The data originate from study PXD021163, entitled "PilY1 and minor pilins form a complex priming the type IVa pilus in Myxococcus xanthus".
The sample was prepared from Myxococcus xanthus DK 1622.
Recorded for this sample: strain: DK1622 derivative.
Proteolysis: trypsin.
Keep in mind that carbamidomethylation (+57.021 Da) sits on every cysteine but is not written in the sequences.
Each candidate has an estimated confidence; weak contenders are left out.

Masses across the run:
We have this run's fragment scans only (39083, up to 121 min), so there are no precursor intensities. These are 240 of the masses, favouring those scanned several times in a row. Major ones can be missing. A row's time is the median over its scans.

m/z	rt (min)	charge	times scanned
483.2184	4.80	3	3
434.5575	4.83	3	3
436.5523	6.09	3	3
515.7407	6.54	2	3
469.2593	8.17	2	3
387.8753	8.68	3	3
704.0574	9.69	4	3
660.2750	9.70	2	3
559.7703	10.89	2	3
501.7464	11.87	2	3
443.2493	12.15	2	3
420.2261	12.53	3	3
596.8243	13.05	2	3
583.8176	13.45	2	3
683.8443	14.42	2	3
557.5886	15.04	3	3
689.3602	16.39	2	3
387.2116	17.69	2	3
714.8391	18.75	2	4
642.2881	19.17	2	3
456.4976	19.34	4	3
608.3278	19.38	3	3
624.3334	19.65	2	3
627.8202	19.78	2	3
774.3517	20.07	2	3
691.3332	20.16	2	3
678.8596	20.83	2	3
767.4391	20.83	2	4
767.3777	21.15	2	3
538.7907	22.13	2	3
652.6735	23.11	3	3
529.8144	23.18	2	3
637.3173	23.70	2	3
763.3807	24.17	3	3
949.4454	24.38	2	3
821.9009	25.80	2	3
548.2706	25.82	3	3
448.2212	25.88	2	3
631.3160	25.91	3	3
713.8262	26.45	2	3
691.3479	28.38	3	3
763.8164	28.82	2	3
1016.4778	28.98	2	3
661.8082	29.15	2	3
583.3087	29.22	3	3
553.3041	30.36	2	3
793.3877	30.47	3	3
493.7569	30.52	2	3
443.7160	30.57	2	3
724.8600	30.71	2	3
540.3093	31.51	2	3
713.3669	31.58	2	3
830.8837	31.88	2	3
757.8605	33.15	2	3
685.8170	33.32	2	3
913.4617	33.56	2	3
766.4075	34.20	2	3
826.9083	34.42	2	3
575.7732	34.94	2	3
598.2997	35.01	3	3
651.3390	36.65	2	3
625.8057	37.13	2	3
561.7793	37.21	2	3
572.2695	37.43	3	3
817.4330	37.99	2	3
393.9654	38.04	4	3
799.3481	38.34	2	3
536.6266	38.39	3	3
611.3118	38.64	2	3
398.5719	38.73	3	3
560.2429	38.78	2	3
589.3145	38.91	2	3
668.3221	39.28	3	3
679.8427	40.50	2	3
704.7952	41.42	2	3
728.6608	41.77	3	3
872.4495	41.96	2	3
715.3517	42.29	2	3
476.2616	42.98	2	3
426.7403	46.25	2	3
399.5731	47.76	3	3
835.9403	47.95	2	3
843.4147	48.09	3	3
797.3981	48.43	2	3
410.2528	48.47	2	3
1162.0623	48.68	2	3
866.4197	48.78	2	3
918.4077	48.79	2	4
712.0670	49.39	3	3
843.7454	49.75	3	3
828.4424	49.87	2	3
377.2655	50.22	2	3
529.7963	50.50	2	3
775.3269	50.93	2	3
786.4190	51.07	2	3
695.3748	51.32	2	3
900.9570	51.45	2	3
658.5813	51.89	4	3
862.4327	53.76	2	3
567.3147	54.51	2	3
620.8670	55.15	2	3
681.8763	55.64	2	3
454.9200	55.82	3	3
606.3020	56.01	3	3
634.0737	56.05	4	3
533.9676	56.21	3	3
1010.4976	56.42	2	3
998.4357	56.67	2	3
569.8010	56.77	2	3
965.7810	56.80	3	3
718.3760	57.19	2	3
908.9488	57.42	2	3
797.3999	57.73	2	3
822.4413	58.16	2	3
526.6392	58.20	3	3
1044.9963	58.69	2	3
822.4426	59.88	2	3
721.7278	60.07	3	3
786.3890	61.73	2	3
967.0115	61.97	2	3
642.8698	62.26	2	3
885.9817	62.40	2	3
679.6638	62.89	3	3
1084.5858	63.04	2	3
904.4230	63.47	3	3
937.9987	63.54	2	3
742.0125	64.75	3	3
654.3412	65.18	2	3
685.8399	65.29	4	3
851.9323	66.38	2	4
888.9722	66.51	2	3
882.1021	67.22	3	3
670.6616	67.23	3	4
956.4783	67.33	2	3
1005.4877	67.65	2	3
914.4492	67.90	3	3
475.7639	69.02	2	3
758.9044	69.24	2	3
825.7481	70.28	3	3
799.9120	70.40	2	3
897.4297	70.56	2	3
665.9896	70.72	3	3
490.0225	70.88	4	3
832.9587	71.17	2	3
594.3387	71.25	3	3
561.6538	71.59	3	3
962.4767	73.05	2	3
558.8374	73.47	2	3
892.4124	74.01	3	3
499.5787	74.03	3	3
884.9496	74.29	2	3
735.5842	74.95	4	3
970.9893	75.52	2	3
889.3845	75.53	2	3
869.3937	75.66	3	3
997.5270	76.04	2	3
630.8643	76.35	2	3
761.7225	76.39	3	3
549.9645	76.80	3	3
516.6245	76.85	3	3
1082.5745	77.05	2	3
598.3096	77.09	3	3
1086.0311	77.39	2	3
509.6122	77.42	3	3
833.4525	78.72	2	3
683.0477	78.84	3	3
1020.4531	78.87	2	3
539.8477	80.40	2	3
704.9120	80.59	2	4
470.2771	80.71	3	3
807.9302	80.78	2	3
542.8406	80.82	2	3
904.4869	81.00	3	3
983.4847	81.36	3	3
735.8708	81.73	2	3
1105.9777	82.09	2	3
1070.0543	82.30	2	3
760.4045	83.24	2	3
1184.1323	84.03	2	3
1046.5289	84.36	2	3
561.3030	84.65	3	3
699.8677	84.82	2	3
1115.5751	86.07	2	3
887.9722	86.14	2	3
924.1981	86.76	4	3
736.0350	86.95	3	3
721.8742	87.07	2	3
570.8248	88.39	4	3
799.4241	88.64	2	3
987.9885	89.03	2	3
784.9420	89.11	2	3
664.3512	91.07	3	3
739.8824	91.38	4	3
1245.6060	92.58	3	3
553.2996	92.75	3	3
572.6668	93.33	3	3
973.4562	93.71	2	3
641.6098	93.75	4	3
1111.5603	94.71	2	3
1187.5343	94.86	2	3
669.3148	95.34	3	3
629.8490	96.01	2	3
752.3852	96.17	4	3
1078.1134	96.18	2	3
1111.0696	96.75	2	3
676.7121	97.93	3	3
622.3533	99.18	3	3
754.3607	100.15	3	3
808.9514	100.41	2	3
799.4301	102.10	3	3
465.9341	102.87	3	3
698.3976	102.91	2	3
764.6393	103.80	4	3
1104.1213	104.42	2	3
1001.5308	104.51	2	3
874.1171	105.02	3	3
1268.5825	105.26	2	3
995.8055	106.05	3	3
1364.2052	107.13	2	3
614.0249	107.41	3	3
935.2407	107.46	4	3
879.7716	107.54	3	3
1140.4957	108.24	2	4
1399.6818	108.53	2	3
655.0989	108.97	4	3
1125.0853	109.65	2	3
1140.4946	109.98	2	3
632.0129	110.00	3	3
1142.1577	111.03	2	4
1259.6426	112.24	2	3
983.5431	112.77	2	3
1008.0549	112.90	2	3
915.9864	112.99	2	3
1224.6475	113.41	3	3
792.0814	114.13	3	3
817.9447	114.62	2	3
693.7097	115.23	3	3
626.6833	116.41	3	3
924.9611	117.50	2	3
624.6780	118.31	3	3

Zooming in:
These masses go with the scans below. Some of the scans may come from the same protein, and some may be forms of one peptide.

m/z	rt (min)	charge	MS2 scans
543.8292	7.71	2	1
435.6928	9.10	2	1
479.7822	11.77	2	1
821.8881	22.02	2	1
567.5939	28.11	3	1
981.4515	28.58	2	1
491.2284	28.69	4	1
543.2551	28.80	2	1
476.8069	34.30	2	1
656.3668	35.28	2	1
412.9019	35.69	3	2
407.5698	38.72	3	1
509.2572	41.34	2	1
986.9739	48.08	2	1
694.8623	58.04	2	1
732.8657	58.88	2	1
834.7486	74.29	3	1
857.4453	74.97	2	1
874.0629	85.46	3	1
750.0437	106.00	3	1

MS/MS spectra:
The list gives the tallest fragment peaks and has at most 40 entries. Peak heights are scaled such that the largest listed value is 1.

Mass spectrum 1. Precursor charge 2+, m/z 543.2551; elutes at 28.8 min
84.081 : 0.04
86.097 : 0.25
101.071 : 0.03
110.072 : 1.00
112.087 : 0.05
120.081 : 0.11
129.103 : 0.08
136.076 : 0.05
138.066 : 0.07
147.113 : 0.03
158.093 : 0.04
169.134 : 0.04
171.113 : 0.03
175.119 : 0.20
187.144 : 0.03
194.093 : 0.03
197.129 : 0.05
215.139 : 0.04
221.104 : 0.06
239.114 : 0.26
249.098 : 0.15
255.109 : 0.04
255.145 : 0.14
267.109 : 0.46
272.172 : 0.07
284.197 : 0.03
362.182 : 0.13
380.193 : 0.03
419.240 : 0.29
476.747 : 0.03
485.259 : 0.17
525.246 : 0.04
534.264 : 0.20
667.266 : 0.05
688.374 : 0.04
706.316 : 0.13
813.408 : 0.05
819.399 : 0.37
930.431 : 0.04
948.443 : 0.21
Suggested sequence: HELGDDFPR
Estimated probability: 99%
Explained peaks: 110.072 immonium H | 267.109 b2 | 819.399 y7 | 419.240 y3 | 239.114 a2 | 86.097 immonium L/I | 948.443 y8 | 175.119 y1 | 534.264 y4 | 249.098 b2-H2O | 255.145 y2-NH3 | 362.182 b3-H2O | 706.316 y6 | 120.081 immonium F | 272.172 y2 | 667.266 b6 | 112.087 immonium R-NH3 | 930.431 y8-H2O | 158.093 y1-NH3 | 380.193 b3 | 171.113 int LG

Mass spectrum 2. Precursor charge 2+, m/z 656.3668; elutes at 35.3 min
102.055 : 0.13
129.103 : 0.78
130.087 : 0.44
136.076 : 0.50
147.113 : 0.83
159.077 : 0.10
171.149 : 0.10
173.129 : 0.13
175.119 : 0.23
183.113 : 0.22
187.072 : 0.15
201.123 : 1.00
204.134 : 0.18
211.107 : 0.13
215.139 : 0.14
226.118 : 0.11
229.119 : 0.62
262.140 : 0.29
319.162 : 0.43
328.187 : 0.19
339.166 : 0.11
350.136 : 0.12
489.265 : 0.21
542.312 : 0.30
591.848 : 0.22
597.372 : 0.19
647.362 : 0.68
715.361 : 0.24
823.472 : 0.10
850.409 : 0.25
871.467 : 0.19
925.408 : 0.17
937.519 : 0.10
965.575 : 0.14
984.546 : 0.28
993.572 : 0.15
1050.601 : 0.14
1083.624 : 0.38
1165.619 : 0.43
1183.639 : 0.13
Suggested sequence: EVVIRPEGLGDK
Estimated probability: 99%
Explained peaks: 201.123 a2 | 147.113 y1 | 129.103 y1-H2O | 647.362 precursor-H2O++ | 229.119 b2 | 130.087 y1-NH3 | 319.162 y3 | 1165.619 b11 | 1083.624 y10 | 542.312 y10++ | 262.140 y2 | 984.546 y9 | 715.361 y7 | 591.848 y11++ | 489.265 y5 | 597.372 b5 | 328.187 b3 | 871.467 y8 | 993.572 b9 | 187.072 int EG | 1050.601 b10 | 965.575 a9 | 102.055 a1 | 211.107 b2-H2O | 823.472 b7 | 159.077 int EG-CO

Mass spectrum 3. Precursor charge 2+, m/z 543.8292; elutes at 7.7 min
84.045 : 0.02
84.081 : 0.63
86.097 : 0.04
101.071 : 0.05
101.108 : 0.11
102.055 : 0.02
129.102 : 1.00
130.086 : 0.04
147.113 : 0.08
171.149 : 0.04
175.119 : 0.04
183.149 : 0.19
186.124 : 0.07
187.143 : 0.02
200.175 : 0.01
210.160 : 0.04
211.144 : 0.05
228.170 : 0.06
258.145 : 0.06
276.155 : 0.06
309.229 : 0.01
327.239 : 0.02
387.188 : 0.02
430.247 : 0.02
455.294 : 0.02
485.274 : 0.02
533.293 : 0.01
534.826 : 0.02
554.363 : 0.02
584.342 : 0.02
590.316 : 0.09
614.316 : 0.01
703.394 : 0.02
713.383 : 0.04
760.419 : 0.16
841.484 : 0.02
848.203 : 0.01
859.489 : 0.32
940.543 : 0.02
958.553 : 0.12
Suggested sequence: KVVGLGKEEK
Estimated probability: 99%
Explained peaks: 129.102 y1-H2O | 84.081 immonium K-NH3 | 859.489 y8 | 760.419 y7 | 958.553 y9 | 101.108 a1 | 590.316 y5 | 147.113 y1 | 228.170 b2 | 258.145 y2-H2O | 276.155 y2 | 211.144 b2-NH3 | 86.097 immonium L/I | 130.086 y1-NH3 | 210.160 b2-H2O | 327.239 b3 | 534.826 precursor-H2O++ | 84.045 immonium E-H2O | 703.394 y6 | 841.484 y8-H2O | 430.247 y8++ | 554.363 b6 | 102.055 immonium E | 940.543 b9 | 387.188 y3-H2O | 533.293 y4 | 309.229 b3-H2O | 200.175 a2

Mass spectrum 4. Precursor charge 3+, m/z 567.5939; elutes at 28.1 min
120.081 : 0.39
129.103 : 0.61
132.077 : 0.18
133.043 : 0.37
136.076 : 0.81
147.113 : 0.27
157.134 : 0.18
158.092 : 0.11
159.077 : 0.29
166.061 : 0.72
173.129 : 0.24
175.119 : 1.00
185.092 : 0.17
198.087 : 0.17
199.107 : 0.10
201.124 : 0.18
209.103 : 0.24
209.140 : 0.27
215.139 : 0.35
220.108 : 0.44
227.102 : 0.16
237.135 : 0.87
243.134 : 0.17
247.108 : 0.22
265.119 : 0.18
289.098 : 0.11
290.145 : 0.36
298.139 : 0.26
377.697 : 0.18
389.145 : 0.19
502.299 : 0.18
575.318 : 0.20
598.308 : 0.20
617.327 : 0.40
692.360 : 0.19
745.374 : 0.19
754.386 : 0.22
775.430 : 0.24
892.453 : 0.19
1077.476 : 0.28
Suggested sequence: unidentified

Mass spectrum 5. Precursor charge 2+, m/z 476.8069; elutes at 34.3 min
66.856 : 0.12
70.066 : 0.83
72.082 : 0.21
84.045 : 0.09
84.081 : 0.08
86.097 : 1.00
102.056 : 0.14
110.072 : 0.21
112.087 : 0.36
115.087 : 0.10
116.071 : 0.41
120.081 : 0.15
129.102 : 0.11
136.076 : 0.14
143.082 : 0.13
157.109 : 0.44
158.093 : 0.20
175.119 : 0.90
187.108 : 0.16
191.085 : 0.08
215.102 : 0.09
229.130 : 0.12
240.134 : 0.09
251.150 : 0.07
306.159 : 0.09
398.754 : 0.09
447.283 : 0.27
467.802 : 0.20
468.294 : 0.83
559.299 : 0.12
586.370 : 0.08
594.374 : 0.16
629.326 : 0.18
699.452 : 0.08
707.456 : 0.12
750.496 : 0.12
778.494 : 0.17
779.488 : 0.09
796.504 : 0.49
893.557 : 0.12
Suggested sequence: RPLLNLAR
Estimated probability: 99%
Explained peaks: 86.097 immonium L/I | 175.119 y1 | 70.066 immonium P | 468.294 precursor-NH3++ | 796.504 y7 | 157.109 y1-H2O | 112.087 immonium R-NH3 | 467.802 precursor-H2O++ | 158.093 y1-NH3 | 778.494 b7 | 594.374 b5 | 707.456 b6 | 229.130 y2-NH3 | 750.496 a7 | 398.754 y7++ | 586.370 y5 | 699.452 y6

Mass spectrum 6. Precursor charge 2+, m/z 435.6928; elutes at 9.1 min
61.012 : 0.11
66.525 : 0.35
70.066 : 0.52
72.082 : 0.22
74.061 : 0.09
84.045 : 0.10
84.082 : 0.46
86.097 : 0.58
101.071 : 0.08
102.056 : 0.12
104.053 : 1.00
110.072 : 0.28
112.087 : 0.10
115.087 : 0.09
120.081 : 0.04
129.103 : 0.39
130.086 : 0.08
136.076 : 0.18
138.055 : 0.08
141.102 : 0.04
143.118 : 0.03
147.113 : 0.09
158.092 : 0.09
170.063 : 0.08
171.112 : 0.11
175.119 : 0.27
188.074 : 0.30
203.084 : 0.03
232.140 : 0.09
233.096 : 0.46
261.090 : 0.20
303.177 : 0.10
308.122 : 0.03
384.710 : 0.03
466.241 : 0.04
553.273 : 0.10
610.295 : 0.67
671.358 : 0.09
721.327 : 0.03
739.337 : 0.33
Suggested sequence: MEGSYAGR
Estimated probability: 99%
Explained peaks: 104.053 immonium M | 610.295 y6 | 233.096 a2 | 739.337 y7 | 175.119 y1 | 261.090 b2 | 136.076 immonium Y | 102.056 immonium E | 553.273 y5 | 303.177 y3 | 84.045 immonium E-H2O | 112.087 immonium R-NH3 | 232.140 y2 | 158.092 y1-NH3 | 466.241 y4 | 721.327 y7-H2O | 308.122 int GSY

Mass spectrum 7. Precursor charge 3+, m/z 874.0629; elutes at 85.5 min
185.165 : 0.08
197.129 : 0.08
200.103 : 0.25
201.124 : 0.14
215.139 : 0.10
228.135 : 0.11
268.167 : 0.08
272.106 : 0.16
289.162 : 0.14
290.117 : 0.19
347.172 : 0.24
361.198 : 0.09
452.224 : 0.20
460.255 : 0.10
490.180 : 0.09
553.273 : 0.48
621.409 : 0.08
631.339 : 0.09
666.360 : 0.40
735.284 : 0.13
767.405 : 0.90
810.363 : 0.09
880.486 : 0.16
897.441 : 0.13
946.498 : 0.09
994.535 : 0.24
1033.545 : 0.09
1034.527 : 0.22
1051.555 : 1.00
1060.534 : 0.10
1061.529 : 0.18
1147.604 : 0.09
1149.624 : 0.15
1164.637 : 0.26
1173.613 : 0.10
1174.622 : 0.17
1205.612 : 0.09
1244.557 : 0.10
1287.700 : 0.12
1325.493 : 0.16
Suggested sequence: no confident match
Part of the spectrum fits: AQFLLIDSQVLDAQGK, charge 2, m/z 873.47; its peaks: 200.103 b2 | 347.172 b3 | 460.255 b4 | 631.339 y6 | 1060.534 y10 | 1173.613 y11

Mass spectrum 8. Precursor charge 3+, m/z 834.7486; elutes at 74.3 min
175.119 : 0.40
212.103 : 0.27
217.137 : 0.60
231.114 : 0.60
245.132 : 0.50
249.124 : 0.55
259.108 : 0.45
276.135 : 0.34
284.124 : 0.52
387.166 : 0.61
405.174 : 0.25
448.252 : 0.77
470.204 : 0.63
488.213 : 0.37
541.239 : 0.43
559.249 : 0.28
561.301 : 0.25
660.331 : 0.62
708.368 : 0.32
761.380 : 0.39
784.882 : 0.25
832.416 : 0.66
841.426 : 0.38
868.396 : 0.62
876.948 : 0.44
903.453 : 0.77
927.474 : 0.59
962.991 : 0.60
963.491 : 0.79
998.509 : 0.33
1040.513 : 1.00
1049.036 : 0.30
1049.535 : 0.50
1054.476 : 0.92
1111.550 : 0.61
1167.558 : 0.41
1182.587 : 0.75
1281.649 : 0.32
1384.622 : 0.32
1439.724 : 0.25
Suggested sequence: no reliable match

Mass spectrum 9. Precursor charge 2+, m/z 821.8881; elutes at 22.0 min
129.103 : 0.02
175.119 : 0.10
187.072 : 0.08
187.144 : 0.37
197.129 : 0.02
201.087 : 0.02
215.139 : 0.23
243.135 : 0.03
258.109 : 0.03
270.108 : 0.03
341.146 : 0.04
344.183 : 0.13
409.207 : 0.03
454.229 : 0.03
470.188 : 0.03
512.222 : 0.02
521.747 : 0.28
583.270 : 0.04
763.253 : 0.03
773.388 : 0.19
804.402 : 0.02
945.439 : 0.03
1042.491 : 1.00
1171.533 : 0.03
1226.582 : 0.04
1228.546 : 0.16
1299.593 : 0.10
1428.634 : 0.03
Suggested sequence: TLEAGEPGDGGQEQVR
Estimated probability: 99%
Explained peaks: 1042.491 y10 | 187.144 a2 | 521.747 y10++ | 215.139 b2 | 773.388 y7 | 1228.546 y12 | 344.183 b3 | 1299.593 y13 | 175.119 y1 | 187.072 int GE | 341.146 int GEPG | 583.270 b6-H2O | 1171.533 y11 | 243.135 int LE | 945.439 y9 | 454.229 b5-H2O | 270.108 int PGD | 258.109 int QE | 1428.634 y14 | 201.087 int EA | 197.129 b2-H2O

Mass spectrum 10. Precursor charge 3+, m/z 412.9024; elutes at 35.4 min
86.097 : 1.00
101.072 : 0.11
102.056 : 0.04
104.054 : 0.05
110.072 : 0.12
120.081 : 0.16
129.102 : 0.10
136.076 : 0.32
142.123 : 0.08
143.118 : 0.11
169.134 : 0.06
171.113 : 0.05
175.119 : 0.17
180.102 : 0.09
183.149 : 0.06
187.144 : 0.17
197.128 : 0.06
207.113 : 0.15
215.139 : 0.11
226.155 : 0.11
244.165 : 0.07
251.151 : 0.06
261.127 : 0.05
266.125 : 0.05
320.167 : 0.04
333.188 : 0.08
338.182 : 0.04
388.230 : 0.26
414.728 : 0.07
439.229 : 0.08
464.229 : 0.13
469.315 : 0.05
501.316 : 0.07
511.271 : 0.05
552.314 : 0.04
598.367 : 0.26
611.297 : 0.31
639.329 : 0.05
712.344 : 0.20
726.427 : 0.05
Suggested sequence: IM[Oxidation]IHQPLGGVR
Estimated probability: 99%
Explained peaks: 86.097 immonium L/I | 388.230 y4 | 598.367 y6 | 175.119 y1 | 110.072 immonium H | 143.118 int LG-CO | 101.072 immonium Q | 501.316 y5 | 251.151 int IH | 197.128 b2-CH4SO | 104.054 immonium M | 511.271 b4 | 171.113 int LG | 266.125 int HQ | 726.427 y7 | 261.127 b2 | 639.329 b5 | 320.167 b5++
Likely also present: ITFMASR, charge 2, m/z 413.22; its peaks: 215.139 b2 | 333.188 y3 | 464.229 y4 | 611.297 y5 | 712.344 y6

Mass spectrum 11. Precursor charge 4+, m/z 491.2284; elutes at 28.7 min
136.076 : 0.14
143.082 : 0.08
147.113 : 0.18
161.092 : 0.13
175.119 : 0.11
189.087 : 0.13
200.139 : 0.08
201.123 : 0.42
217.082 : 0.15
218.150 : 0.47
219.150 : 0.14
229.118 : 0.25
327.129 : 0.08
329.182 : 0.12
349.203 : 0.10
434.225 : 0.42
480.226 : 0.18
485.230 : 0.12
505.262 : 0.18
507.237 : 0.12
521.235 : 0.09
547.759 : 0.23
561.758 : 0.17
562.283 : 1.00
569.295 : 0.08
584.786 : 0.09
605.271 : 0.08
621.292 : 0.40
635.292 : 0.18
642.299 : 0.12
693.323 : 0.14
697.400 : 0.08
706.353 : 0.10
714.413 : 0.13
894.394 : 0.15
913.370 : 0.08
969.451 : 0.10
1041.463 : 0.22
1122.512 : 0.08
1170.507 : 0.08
Suggested sequence: VEKDTDRDYFMGASEAK
Estimated probability: 99%
Explained peaks: 562.283 y6 | 218.150 y2 | 434.225 y4 | 201.123 a2 | 229.118 b2 | 635.292 b10++ | 480.226 b8++ | 147.113 y1 | 505.262 y5 | 561.758 b9++ | 217.082 int DT | 136.076 immonium Y | 693.323 y7 | 189.087 int DT-CO | 329.182 y3-H2O | 1122.512 b9 | 200.139 y2-H2O

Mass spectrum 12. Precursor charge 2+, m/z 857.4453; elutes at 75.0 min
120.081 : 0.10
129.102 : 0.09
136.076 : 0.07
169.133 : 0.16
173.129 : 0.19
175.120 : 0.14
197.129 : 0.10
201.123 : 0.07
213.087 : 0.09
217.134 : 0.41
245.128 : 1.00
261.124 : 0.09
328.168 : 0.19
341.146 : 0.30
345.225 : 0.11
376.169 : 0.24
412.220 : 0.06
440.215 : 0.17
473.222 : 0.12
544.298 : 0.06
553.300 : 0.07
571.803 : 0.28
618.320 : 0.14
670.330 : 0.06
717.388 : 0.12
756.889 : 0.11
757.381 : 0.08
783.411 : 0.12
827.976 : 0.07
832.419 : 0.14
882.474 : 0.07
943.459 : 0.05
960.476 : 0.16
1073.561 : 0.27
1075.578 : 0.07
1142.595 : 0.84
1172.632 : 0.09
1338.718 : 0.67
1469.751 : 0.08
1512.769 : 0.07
Suggested sequence: PFMPVPYVIEQTHR
Estimated probability: 99%
Explained peaks: 245.128 b2 | 1142.595 y9 | 1338.718 y11 | 217.134 a2 | 571.803 y9++ | 376.169 b3 | 328.168 int MPV | 169.133 int PV-CO | 175.120 y1 | 473.222 b4 | 783.411 y6 | 197.129 int PV | 120.081 immonium F | 261.124 int PY | 1469.751 y12 | 882.474 y7 | 136.076 immonium Y | 670.330 y5

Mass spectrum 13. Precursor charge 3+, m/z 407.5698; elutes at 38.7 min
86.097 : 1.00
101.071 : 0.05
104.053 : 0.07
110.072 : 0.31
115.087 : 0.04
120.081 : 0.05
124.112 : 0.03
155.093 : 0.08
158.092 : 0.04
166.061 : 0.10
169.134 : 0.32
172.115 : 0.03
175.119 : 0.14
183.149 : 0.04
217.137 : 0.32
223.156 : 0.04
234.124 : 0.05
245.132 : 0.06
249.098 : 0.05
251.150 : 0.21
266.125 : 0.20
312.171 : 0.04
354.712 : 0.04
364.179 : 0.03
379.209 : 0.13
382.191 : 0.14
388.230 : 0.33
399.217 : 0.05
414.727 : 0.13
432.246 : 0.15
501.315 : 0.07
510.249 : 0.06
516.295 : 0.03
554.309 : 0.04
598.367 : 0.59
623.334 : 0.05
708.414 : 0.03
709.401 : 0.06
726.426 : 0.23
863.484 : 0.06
Relative to scan 10, this peptide measures about 16.00 Da lighter. The peaks in common include that scan's y1, y4, y5, y6 and y7. Shifted by that mass, divided by the ion's charge: that scan's b2 to 245.132, b5 to 623.334, b5++ to 312.171.
Suggested sequence: IMIHQPLGGVR
Estimated probability: 99%
Explained peaks: 86.097 immonium L/I | 598.367 y6 | 388.230 y4 | 217.137 a2 | 110.072 immonium H | 726.426 y7 | 251.150 int IH | 266.125 int HQ | 432.246 y8++ | 175.119 y1 | 382.191 int MIH | 379.209 int IHQ | 501.315 y5 | 104.053 immonium M | 510.249 int MIHQ | 709.401 y7-NH3 | 863.484 y8 | 245.132 b2 | 101.071 immonium Q | 623.334 b5 | 158.092 y1-NH3 | 223.156 int IH-CO | 554.309 y10++ | 312.171 b5++

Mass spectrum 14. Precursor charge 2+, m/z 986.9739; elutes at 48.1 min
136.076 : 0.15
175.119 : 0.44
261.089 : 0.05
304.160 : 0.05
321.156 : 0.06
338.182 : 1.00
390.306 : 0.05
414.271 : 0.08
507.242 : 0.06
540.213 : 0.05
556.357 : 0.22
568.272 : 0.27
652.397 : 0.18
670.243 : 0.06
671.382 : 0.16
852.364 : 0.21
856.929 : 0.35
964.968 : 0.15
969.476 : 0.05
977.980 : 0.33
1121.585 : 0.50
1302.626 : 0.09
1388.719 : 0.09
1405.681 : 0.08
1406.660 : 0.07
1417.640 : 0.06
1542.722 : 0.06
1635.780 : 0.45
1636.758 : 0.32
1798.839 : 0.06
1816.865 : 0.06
Suggested sequence: MEGSYAGRPLTLETEYR
Estimated probability: 90%
Explained peaks: 338.182 y2 | 1121.585 y9 | 1635.780 b15 | 175.119 y1 | 856.929 y15++ | 977.980 precursor-H2O++ | 568.272 y4 | 852.364 b8 | 136.076 immonium Y | 1388.719 y12-NH3 | 1405.681 b13 | 321.156 y2-NH3 | 1798.839 b16 | 261.089 b2

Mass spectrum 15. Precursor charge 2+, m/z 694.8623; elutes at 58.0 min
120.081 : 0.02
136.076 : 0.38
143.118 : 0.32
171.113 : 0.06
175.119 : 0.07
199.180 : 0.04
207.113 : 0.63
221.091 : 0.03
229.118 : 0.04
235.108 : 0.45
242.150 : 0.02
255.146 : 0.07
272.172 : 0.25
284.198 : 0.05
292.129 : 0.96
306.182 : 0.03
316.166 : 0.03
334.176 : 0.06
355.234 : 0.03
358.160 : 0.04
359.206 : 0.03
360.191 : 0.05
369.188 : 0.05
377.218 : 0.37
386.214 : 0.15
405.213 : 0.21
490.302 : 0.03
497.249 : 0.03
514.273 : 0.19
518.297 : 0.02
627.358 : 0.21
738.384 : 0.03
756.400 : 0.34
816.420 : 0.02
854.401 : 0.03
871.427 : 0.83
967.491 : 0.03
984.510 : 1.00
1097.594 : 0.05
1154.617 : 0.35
Suggested sequence: AYGIIDEIQNPR
Estimated probability: 99%
Explained peaks: 984.510 y8 | 292.129 b3 | 871.427 y7 | 207.113 a2 | 235.108 b2 | 136.076 immonium Y | 377.218 a4 | 1154.617 y10 | 756.400 y6 | 143.118 int GI-CO | 272.172 y2 | 627.358 y5 | 405.213 b4 | 514.273 y4 | 386.214 y3 | 175.119 y1 | 255.146 y2-NH3 | 171.113 int GI | 334.176 int YGI | 1097.594 y9 | 284.198 int GII | 369.188 y3-NH3 | 358.160 int IDE | 229.118 int ID | 490.302 a5 | 221.091 int YG | 497.249 y4-NH3 | 738.384 y6-H2O | 967.491 y8-NH3 | 854.401 y7-NH3 | 242.150 int IQ | 518.297 b5

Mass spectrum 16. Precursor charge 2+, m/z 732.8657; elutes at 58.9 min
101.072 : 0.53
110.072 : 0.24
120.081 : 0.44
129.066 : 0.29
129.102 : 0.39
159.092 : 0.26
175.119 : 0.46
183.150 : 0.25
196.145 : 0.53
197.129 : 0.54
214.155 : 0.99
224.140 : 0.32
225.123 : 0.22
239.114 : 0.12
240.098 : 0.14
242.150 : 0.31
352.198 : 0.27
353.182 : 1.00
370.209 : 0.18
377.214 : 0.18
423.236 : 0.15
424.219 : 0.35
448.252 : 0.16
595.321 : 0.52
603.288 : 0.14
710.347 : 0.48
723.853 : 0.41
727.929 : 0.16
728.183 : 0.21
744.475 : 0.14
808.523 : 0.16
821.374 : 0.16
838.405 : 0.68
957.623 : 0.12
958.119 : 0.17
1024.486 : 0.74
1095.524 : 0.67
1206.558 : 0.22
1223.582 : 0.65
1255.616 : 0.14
Suggested sequence: QIQAWQDFATTR
Estimated probability: 99%
Explained peaks: 353.182 b3-NH3 | 214.155 a2 | 1024.486 y8 | 838.405 y7 | 1095.524 y9 | 1223.582 y10 | 101.072 a1 | 595.321 y5 | 710.347 y6 | 175.119 y1 | 120.081 immonium F | 424.219 b4-NH3 | 224.140 b2-H2O | 242.150 b2 | 352.198 b3-H2O | 159.092 immonium W | 225.123 b2-NH3 | 1206.558 y10-NH3 | 377.214 y3 | 370.209 b3 | 448.252 y4 | 821.374 y7-NH3 | 423.236 b4-H2O | 603.288 y10-H2O++

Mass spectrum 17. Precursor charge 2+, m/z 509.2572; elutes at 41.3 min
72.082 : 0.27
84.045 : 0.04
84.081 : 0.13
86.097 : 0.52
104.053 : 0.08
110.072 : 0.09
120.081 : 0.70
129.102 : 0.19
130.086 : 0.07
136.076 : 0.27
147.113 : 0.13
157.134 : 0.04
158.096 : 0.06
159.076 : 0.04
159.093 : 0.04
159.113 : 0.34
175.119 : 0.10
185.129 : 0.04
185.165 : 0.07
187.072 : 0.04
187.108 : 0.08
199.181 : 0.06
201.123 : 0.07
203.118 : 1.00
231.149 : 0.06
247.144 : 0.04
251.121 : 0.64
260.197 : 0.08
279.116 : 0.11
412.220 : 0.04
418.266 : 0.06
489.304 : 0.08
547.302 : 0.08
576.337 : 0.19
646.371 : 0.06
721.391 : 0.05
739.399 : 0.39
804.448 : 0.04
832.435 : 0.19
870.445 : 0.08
Suggested sequence: FMYSAGTLK
Estimated probability: 99%
Explained peaks: 120.081 immonium F | 251.121 a2 | 86.097 immonium L/I | 739.399 y7 | 136.076 immonium Y | 129.102 y1-H2O | 576.337 y6 | 147.113 y1 | 84.081 immonium K-NH3 | 279.116 b2 | 104.053 immonium M | 489.304 y5 | 870.445 y8 | 260.197 y2 | 201.123 y4-NH3++ | 130.086 y1-NH3 | 418.266 y4 | 721.391 y7-H2O | 159.076 int SA

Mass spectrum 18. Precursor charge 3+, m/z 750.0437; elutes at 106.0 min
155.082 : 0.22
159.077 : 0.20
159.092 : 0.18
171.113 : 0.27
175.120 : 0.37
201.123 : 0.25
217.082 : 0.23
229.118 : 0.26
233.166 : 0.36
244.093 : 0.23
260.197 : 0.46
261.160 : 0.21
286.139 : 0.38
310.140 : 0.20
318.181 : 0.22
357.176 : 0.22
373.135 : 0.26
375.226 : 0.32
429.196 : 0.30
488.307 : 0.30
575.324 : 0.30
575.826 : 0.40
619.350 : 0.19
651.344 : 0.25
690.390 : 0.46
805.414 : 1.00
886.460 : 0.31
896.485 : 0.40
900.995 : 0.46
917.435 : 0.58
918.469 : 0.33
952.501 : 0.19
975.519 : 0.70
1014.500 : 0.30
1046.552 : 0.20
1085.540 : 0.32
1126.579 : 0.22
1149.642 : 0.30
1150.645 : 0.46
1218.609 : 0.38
Suggested sequence: LFGVQDEQIGDAGLDAMLDLK
Estimated probability: 99%
Explained peaks: 805.414 y7 | 975.519 y9 | 917.435 b8 | 260.197 y2 | 690.390 y6 | 1218.609 y12 | 286.139 int IGD | 233.166 a2 | 375.226 y3 | 488.307 y4 | 171.113 int IG | 229.118 int LD | 373.135 int QDE | 201.123 int LD-CO | 244.093 int QD | 357.176 int IGDA | 318.181 b3 | 261.160 b2 | 1046.552 y10 | 619.350 y5

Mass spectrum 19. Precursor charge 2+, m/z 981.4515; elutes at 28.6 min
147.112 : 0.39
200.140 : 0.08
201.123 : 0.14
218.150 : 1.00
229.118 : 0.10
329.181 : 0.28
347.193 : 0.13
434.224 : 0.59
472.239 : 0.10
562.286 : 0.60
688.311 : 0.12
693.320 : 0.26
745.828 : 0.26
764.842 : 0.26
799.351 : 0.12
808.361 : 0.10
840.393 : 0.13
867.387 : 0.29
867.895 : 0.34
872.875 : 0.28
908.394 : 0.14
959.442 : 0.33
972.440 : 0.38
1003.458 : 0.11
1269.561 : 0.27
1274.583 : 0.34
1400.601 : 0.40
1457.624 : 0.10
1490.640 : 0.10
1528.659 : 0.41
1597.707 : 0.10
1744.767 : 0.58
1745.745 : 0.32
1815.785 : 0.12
The same neutral mass as scan 11, at another charge and at about the same time. The peaks in common include that scan's b2, y1, y2, y4, y6 and y7.
Suggested sequence: VEKDTDRDYFMGASEAK
Estimated probability: 99%
Explained peaks: 218.150 y2 | 562.286 y6 | 434.224 y4 | 1744.767 b15 | 1528.659 b13 | 1400.601 b11 | 147.112 y1 | 972.440 precursor-H2O++ | 1274.583 y11 | 867.895 y15++ M+1 | 959.442 b8 | 867.387 y15++ | 872.875 b15++ | 329.181 y3-H2O | 1269.561 b10 | 764.842 b13++ | 745.828 y13++ | 693.320 y7 | 908.394 b16++ | 201.123 a2 | 840.393 y8 | 347.193 y3 | 799.351 b14-H2O++ | 688.311 b6 | 1815.785 b16 | 1003.458 y9 | 1490.640 y13 | 229.118 b2 | 1457.624 b12 | 472.239 b4 | 808.361 b14++ | 1597.707 b14-H2O | 200.140 y2-H2O

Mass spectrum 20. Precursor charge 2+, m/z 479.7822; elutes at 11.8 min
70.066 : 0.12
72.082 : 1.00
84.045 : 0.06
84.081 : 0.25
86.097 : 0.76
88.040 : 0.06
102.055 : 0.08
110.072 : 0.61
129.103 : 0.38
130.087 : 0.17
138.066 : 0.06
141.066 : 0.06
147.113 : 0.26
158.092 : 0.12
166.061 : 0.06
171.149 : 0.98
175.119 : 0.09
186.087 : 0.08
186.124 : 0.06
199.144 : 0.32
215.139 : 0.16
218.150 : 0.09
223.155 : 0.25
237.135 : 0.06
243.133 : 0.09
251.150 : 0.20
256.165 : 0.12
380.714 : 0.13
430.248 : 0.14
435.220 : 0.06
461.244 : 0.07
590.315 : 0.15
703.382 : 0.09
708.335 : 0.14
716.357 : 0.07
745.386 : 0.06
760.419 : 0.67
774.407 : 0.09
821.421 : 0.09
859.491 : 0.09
Against scan 3, the neutral mass is about 128.09 Da lighter. Shared peaks include that scan's y1, y5, y7, y8 and y8++. Shifted by that mass: that scan's b3 to 199.144 (b2 here).
Suggested sequence: VVGLGKEEK
Estimated probability: 99%
Explained peaks: 72.082 immonium V | 171.149 a2 | 86.097 immonium L/I | 760.419 y7 | 129.103 y1-H2O | 199.144 b2 | 147.113 y1 | 84.081 immonium K-NH3 | 130.087 y1-NH3 | 590.315 y5 | 430.248 y8++ | 380.714 y7++ | 256.165 b3 | 859.491 y8 | 102.055 immonium E | 186.124 int GK | 84.045 immonium E-H2O

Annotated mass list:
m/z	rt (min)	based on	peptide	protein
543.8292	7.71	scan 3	KVVGLGKEEK	clpP1 (or a close relative)
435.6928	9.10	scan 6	MEGSYAGR	DUF3137 domain-containing protein (Q1DDQ5)
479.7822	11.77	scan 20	VVGLGKEEK	clpP1 (or a close relative)
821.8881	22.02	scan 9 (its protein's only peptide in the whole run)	TLEAGEPGDGGQEQVR	hscB (rests on one peptide)
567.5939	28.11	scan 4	no label	-
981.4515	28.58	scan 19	VEKDTDRDYFMGASEAK	clpP1 (or a close relative)
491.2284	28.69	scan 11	VEKDTDRDYFMGASEAK	clpP1 (or a close relative)
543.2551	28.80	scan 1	HELGDDFPR	DUF3137 domain-containing protein (Q1DDQ5)
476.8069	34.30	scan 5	RPLLNLAR	DUF3137 domain-containing protein (Q1DDQ5)
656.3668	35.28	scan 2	EVVIRPEGLGDK	DUF3137 domain-containing protein (Q1DDQ5)
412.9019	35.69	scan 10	IM[Oxidation]IHQPLGGVR	clpP1 (or a close relative)
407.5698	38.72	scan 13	IMIHQPLGGVR	clpP1 (or a close relative)
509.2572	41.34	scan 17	FMYSAGTLK	DUF3137 domain-containing protein (Q1DDQ5)
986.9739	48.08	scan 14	MEGSYAGRPLTLETEYR	DUF3137 domain-containing protein (Q1DDQ5)
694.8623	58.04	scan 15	AYGIIDEIQNPR	clpP1 (or a close relative)
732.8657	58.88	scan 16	QIQAWQDFATTR	DUF3137 domain-containing protein (Q1DDQ5)
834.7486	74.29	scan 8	no label	-
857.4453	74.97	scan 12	PFMPVPYVIEQTHR	clpP1 (or a close relative)
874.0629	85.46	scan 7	no label	-
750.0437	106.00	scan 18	LFGVQDEQIGDAGLDAMLDLK	DUF3137 domain-containing protein (Q1DDQ5)

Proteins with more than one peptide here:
- Scans 1, 2, 5, 6, 14, 16, 17 and 18: 8 peptides of DUF3137 domain-containing protein (MXAN_0957, Q1DDQ5). These scans cover residues 46-57, 68-93, 107-127, 131-151 and 168-175 of its 237 residues.
- Scans 3, 10, 11, 12, 13, 15, 19 and 20: 6 peptides of ATP-dependent Clp protease proteolytic subunit 1 (clpP1, Q1DAT0). These scans cover residues 2-15, 122-132 and 167-205 of its 206 residues. Each could also come from a close relative.